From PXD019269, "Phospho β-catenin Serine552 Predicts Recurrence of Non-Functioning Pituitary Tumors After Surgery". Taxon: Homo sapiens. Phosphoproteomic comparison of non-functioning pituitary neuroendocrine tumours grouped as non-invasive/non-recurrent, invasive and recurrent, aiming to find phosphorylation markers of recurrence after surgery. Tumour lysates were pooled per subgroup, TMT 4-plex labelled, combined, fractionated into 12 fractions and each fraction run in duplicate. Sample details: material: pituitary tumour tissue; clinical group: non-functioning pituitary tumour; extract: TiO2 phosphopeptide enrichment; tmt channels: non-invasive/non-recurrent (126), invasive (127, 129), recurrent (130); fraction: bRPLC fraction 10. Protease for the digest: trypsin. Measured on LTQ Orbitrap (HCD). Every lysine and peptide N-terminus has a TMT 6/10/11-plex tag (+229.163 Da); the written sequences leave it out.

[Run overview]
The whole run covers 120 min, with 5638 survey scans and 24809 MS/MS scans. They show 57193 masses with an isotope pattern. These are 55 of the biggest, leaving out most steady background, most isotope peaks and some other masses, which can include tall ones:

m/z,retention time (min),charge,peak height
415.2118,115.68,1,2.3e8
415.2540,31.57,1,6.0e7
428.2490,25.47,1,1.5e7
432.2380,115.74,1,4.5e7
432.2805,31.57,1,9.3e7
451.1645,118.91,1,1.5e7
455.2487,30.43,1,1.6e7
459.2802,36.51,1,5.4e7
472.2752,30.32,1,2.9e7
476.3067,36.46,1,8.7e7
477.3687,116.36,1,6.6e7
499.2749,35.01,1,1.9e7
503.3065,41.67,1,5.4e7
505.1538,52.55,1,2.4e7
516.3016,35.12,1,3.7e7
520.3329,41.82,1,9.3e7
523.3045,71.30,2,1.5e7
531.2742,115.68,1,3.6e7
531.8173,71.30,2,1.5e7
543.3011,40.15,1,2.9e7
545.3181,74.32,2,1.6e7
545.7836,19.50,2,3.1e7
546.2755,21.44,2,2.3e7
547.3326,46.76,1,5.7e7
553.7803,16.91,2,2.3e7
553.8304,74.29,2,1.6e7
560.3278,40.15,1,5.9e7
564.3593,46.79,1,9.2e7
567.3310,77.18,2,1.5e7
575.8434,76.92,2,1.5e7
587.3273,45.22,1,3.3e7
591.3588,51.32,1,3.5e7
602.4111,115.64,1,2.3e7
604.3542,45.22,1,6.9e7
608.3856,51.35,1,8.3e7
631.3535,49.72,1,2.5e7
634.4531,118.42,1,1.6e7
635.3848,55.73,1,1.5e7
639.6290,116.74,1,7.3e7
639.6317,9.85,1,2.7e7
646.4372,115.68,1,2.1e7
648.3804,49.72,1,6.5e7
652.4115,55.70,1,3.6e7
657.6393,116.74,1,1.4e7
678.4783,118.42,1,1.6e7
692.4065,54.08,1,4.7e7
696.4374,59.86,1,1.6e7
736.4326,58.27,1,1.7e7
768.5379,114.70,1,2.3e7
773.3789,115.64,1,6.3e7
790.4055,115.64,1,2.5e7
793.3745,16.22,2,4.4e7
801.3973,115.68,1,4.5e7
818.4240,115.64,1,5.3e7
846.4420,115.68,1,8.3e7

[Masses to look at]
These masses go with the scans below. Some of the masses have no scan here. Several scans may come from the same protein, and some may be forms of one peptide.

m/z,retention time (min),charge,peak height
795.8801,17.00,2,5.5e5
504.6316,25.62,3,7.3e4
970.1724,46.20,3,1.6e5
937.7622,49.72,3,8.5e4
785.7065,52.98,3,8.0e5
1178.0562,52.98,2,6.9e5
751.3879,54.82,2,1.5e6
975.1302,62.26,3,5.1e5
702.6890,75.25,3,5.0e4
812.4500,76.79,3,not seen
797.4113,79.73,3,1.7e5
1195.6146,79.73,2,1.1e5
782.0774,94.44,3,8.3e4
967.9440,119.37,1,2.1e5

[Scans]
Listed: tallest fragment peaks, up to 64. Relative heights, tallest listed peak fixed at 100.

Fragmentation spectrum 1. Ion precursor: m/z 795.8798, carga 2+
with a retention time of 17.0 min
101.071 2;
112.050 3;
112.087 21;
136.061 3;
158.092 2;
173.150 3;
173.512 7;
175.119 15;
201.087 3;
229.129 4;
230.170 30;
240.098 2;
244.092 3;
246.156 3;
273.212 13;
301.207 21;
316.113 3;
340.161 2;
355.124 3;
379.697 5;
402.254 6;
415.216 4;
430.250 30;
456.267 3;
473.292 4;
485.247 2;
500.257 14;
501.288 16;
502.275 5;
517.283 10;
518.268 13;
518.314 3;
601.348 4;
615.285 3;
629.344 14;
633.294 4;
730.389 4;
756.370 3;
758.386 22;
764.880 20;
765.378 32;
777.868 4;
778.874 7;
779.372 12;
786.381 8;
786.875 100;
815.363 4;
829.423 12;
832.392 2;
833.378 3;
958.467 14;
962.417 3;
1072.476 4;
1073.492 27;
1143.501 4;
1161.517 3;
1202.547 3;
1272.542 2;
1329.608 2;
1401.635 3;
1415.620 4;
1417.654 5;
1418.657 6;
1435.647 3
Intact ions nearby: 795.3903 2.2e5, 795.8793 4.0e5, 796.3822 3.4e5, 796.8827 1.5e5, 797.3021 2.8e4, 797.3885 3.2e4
Fragment annotation: y1 = 175.12, y2 = 246.16, y8 = 962.42, y10 = 1161.52, b2 = 430.25, b3 = 501.29, b4 = 629.34, y1-NH3 = 158.09, y2-NH3 = 229.13, y9-H2O = 1072.48, y10-H2O = 1143.50, a2 = 402.25, a3 = 473.29, a4 = 601.35, p-H2O++ = 786.88, immonium Q = 101.07, immonium R-NH3 = 112.09, intact tag = 230.17
Best candidate: EAAQAIFAS[Phospho]M[Oxidation]AR, 0.85

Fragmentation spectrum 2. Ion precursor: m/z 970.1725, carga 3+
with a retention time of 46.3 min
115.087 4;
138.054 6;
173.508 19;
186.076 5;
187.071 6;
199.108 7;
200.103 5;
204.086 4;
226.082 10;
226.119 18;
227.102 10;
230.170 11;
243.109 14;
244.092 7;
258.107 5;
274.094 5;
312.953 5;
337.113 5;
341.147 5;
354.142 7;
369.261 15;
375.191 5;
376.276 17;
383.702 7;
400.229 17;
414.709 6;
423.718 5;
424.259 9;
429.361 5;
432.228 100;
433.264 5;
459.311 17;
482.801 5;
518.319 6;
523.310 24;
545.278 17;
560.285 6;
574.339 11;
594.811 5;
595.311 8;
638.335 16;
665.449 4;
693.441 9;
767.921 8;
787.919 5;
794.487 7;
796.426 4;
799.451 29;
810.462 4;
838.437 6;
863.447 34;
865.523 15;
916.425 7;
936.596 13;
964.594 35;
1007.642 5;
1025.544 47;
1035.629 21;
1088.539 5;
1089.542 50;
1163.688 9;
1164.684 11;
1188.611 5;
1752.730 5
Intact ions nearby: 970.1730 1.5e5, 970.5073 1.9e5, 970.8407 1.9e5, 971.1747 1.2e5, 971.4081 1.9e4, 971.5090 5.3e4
Fragment annotation: none made
Best candidate: not identified

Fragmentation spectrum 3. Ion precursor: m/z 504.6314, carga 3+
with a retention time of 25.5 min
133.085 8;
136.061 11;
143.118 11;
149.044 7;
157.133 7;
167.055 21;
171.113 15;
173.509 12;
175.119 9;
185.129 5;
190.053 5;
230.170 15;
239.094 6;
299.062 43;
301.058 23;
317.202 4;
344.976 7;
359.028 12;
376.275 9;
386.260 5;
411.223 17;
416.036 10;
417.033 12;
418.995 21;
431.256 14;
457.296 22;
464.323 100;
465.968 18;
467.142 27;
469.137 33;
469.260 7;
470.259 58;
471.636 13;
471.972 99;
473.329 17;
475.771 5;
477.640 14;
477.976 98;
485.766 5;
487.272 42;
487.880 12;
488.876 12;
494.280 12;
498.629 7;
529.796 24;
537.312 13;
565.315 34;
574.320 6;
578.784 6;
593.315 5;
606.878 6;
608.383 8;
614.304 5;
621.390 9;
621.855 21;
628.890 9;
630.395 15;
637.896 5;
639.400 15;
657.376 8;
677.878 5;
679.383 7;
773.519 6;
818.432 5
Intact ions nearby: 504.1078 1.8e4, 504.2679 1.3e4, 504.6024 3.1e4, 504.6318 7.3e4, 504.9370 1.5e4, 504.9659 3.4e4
Fragment annotation: y1 = 376.28, y2 = 473.33, y4++ = 464.32, b1 = 317.20, b3-H3PO4 = 487.27, p-H3PO4+++ = 471.97, p-H2O+++ = 498.63, intact tag = 230.17
Best candidate: STS[Phospho]PKPK, 0.75; else ST[Phospho]SPKPK, 0.15
The doubt is over which residue is modified.

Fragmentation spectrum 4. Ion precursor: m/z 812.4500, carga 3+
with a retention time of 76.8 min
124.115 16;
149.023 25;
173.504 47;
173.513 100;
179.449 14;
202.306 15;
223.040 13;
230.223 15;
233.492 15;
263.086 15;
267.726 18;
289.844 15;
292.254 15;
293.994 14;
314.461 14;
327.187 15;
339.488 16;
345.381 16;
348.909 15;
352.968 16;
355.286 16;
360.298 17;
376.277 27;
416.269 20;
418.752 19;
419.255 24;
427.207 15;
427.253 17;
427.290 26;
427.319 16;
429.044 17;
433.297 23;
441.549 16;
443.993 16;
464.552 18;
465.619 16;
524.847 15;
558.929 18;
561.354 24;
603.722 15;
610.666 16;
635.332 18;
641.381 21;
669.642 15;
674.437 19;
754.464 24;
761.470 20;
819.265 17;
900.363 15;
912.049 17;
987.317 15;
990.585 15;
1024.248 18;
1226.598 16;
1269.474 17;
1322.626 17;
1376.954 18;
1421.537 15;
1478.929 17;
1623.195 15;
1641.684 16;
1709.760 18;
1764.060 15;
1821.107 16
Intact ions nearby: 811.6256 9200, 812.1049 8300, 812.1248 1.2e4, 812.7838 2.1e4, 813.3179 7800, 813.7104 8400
Fragment annotation: y1 = 376.28, y2 = 433.30, y3 = 561.35, y4 = 674.44, y5 = 761.47, b2 = 416.27, b5 = 641.38, b6 = 754.46
Best candidate: SVPAGLT[Phospho]LQSVSPQSLQGK, 0.70; else SVPAGLTLQSVS[Phospho]PQSLQGK, 0.15
The doubt is over which residue is modified.

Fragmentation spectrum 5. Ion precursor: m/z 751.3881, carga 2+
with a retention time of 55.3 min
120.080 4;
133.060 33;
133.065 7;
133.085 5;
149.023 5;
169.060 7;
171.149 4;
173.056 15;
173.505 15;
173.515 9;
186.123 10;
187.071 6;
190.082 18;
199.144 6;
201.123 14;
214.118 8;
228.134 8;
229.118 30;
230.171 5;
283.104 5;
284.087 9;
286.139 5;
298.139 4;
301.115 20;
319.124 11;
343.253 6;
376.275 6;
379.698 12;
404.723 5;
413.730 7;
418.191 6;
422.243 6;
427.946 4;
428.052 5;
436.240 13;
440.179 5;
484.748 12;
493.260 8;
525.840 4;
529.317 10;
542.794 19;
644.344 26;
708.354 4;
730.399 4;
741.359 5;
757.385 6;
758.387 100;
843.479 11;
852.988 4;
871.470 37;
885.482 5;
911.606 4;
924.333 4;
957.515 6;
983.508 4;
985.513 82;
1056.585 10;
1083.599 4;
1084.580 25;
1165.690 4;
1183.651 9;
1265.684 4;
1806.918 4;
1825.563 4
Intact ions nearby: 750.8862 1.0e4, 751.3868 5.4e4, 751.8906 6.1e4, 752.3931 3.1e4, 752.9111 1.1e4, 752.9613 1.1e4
Fragment annotation: y1 = 133.06, y2 = 190.08, y3 = 319.12, y4 = 418.19, b1 = 343.25, b3 = 529.32, b4 = 644.34, b5 = 758.39, b6 = 871.47, b7 = 985.51, b8 = 1084.58, b9 = 1183.65, y2-NH3 = 173.06, y3-H2O = 301.12, b5-NH3 = 741.36, a6 = 843.48, a7 = 957.52, a8 = 1056.59, internal GE-H2O = 169.06, internal VV-CO = 171.15, internal NV-CO = 186.12, internal GE = 187.07, internal VV = 199.14, internal VE-CO = 201.12, internal NV = 214.12, internal NI = 228.13, internal VE = 229.12, internal VEG = 286.14, intact tag = 230.17
Best candidate: LGEDNINVVEGN, 0.99

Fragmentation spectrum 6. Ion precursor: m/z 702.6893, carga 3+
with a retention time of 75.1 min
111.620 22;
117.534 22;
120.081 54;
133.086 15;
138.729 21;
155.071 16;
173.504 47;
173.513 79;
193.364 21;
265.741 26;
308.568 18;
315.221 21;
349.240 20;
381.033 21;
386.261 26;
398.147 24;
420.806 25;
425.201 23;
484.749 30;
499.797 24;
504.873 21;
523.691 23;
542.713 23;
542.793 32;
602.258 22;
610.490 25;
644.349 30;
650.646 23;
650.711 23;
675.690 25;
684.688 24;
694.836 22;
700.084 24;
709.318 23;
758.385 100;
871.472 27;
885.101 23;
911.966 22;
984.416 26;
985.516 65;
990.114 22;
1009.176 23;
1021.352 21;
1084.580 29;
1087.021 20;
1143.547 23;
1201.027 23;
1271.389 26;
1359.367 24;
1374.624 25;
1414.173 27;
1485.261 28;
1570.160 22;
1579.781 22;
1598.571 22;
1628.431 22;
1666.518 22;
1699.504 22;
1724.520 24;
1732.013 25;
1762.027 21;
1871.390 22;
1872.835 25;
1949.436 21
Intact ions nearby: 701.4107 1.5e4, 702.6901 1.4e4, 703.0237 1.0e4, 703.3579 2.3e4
Compared with scan 5, this peptide measures about 604.28 Da heavier. Recurring here: scan 5's b4, b5, b6, b7 and b8.
Fragment annotation: b4 = 644.35, b5 = 758.39, b6 = 871.47, b7 = 985.52, b8 = 1084.58, immonium F = 120.08
Best candidate: LGEDNINVVEGNEQFIS, 0.75

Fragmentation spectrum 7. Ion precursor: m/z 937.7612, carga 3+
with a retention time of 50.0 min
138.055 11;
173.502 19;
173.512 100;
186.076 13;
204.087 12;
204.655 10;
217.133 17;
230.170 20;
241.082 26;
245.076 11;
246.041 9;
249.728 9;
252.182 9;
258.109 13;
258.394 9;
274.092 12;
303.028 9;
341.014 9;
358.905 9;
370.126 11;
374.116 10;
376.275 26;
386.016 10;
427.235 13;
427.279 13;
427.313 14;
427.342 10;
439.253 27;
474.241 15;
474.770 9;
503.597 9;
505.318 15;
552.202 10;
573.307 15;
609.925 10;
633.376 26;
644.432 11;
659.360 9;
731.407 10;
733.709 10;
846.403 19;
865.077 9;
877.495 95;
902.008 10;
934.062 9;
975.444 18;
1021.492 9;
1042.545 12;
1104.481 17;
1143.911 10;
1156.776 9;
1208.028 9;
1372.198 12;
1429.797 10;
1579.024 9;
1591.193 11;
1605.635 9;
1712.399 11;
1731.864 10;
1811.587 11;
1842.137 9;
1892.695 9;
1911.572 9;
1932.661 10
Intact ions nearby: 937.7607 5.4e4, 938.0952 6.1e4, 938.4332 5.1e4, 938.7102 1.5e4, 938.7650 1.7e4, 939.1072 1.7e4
Fragment annotation: y1 = 376.28, y2 = 505.32, y3 = 633.38, y5 = 877.50, y5++ = 439.25, y6++ = 474.77, b2 = 474.24, b3 = 573.31, b6 = 846.40, b7 = 975.44, b8 = 1104.48, internal EED = 374.12, intact tag = 230.17
Best candidate: EDVGSEEEQEEEDEAPFQEK, 0.99

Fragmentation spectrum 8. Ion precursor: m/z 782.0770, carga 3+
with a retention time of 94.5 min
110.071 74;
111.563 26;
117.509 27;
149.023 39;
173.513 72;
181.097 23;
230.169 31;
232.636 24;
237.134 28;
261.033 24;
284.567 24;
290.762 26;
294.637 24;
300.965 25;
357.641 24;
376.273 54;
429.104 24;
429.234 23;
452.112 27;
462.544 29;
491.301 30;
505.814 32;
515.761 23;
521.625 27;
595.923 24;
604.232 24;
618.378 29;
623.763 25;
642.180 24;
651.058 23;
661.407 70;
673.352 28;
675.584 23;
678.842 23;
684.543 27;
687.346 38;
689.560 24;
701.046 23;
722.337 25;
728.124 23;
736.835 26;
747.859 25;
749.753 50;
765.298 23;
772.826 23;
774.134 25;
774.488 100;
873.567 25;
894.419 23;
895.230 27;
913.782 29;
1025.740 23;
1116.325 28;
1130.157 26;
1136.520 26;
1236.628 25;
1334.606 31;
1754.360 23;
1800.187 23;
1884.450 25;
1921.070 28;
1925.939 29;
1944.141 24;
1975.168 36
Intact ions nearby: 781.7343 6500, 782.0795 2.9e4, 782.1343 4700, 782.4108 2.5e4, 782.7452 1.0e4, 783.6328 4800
Fragment annotation: y1 = 376.27, y2 = 491.30, y4 = 661.41, y5 = 774.49, y6 = 873.57, y7++ = 505.81, b10 = 1334.61, b10-H3PO4 = 1236.63, b11-H3PO4++ = 687.35, immonium H = 110.07, intact tag = 230.17
Best candidate: SLS[Phospho]TSGESLYHVLGLDK, 0.35; else SLST[Phospho]SGESLYHVLGLDK, 0.20; else SLSTS[Phospho]GESLYHVLGLDK, 0.20; else S[Phospho]LSTSGESLYHVLGLDK, 0.10
The doubt is over which residue is modified.

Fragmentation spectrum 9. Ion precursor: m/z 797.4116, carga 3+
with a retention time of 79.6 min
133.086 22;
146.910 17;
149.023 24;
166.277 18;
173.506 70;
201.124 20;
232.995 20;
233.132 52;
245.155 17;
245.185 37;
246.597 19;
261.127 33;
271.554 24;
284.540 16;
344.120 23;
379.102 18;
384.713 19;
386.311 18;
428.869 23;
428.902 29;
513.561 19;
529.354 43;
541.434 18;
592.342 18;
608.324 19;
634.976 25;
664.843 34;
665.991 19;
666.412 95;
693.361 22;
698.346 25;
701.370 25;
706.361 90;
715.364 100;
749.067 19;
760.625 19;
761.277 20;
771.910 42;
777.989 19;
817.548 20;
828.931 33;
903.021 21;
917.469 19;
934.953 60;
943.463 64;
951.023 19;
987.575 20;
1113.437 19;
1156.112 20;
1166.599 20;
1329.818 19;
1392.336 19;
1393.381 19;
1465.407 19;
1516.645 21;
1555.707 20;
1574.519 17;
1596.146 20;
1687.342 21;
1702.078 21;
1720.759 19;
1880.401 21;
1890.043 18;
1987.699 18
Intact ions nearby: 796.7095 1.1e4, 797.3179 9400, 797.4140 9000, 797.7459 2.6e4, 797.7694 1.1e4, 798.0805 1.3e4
Fragment annotation: y2 = 245.19, b3 = 529.35, b4 = 666.41, b10++ = 664.84, b11++ = 715.36, b12++ = 771.91, b13++ = 828.93, b15++ = 943.46, b11-H2O++ = 706.36, b15-NH3++ = 934.95, internal NND = 344.12
Best candidate: SIVHPSYNSNTLNNDIM[Oxidation]LI, 0.90

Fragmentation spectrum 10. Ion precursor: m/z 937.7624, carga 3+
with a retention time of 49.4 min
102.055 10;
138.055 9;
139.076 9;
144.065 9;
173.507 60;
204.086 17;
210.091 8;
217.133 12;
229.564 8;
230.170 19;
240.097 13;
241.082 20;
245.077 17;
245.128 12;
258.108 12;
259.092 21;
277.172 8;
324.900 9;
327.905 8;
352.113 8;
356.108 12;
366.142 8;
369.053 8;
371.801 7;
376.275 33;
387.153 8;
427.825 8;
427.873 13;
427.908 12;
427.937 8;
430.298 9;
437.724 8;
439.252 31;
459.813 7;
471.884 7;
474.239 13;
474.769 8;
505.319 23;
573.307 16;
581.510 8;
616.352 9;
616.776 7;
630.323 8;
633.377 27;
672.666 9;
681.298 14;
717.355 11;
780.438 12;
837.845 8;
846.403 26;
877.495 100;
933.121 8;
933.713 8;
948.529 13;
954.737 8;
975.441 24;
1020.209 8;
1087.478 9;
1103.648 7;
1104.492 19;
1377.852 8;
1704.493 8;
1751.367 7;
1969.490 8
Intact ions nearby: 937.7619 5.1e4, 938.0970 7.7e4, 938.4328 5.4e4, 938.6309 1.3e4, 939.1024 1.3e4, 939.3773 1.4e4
Same precursor as scan 7. Shared peaks include that scan's b7, b8, y1, y2, y3, y5, y5++ and y6++.
Fragment annotation: y1 = 376.28, y2 = 505.32, y3 = 633.38, y4 = 780.44, y5 = 877.50, y5++ = 439.25, y6 = 948.53, y6++ = 474.77, b2 = 474.24, b3 = 573.31, b4 = 630.32, b5 = 717.36, b6 = 846.40, b7 = 975.44, b8 = 1104.49, y3-NH3 = 616.35, internal PF-CO = 217.13, internal EQ-H2O = 240.10, internal EE-H2O = 241.08, internal ED = 245.08, internal PF = 245.13, internal EQ = 258.11, internal EE = 259.09, internal EEQ = 387.15, immonium E = 102.06, intact tag = 230.17
Best candidate: EDVGSEEEQEEEDEAPFQEK, 0.99

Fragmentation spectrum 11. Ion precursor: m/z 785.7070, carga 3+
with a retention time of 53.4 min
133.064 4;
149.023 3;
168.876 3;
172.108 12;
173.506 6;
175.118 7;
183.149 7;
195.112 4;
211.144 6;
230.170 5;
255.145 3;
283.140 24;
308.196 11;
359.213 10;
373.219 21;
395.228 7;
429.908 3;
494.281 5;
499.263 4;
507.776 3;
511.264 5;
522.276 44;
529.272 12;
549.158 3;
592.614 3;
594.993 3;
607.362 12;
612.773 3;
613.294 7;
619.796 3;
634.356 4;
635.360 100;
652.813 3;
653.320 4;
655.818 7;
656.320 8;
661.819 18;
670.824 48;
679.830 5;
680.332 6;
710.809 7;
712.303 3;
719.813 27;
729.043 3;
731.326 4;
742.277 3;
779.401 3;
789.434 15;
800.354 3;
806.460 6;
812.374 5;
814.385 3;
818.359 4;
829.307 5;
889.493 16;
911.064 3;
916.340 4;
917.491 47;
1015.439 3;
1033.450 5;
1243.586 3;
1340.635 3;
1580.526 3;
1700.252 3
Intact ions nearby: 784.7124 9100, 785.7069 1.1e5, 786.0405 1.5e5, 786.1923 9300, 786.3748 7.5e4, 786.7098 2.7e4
Fragment annotation: y1 = 175.12, y3 = 373.22, y6 = 742.28, y7 = 829.31, y8 = 916.34, y13++ = 719.81, b1 = 359.21, b2 = 522.28, b3 = 635.36, b5 = 789.43, b6 = 917.49, y5-H3PO4 = 529.27, y7-H3PO4 = 731.33, y8-H3PO4 = 818.36, y10-H3PO4 = 1033.45, y12-H3PO4 = 1243.59, y13-H3PO4 = 1340.64, y13-H3PO4++ = 670.82, y13-H2O++ = 710.81, a2 = 494.28, a3 = 607.36, a6 = 889.49, internal IP-CO = 183.15, internal PP = 195.11, internal IP = 211.14, internal PGQ = 283.14, internal PPL = 308.20, internal PPLS = 395.23, intact tag = 230.17
Best candidate: EYIPGQPPLSQSSDSS[Phospho]PTR, 0.85; else EYIPGQPPLSQSSDS[Phospho]SPTR, 0.15
The doubt is over which residue is modified.

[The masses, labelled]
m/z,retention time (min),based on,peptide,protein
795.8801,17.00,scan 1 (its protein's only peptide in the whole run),EAAQAIFAS[Phospho]M[Oxidation]AR,VANGL2 (rests on one peptide)
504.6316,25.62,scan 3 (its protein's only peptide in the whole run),STS[Phospho]PKPK (site uncertain),MYCBP2 (rests on one peptide)
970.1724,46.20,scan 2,unknown,-
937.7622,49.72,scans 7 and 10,EDVGSEEEQEEEDEAPFQEK,NUCKS1
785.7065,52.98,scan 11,EYIPGQPPLSQSSDSS[Phospho]PTR (site uncertain),EPRS1
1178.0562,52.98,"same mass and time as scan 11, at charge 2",EYIPGQPPLSQSSDSS[Phospho]PTR (site uncertain),EPRS1
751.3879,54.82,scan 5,LGEDNINVVEGN,"PRSS1 of Bos taurus, a contaminant"
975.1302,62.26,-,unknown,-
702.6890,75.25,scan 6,LGEDNINVVEGNEQFIS (uncertain),"PRSS1 of Bos taurus, a contaminant, if the peptide is right"
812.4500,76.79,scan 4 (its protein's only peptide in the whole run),SVPAGLT[Phospho]LQSVSPQSLQGK (site uncertain),PLEKHA5 (rests on one peptide)
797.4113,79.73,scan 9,SIVHPSYNSNTLNNDIM[Oxidation]LI,"PRSS1 of Bos taurus, a contaminant"
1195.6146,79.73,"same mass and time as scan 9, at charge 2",SIVHPSYNSNTLNNDIM[Oxidation]LI,"PRSS1 of Bos taurus, a contaminant"
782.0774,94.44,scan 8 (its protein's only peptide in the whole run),SLS[Phospho]TSGESLYHVLGLDK (site uncertain),DNAJC5 (rests on one peptide)
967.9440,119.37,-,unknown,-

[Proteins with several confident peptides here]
- Scans 5 and 9: 2 peptides of Serine protease 1 (PRSS1, P00760, Bos taurus), a common contaminant. These scans cover residues 73-84 and 93-111 of its 246 residues. Scan 6 may belong here too.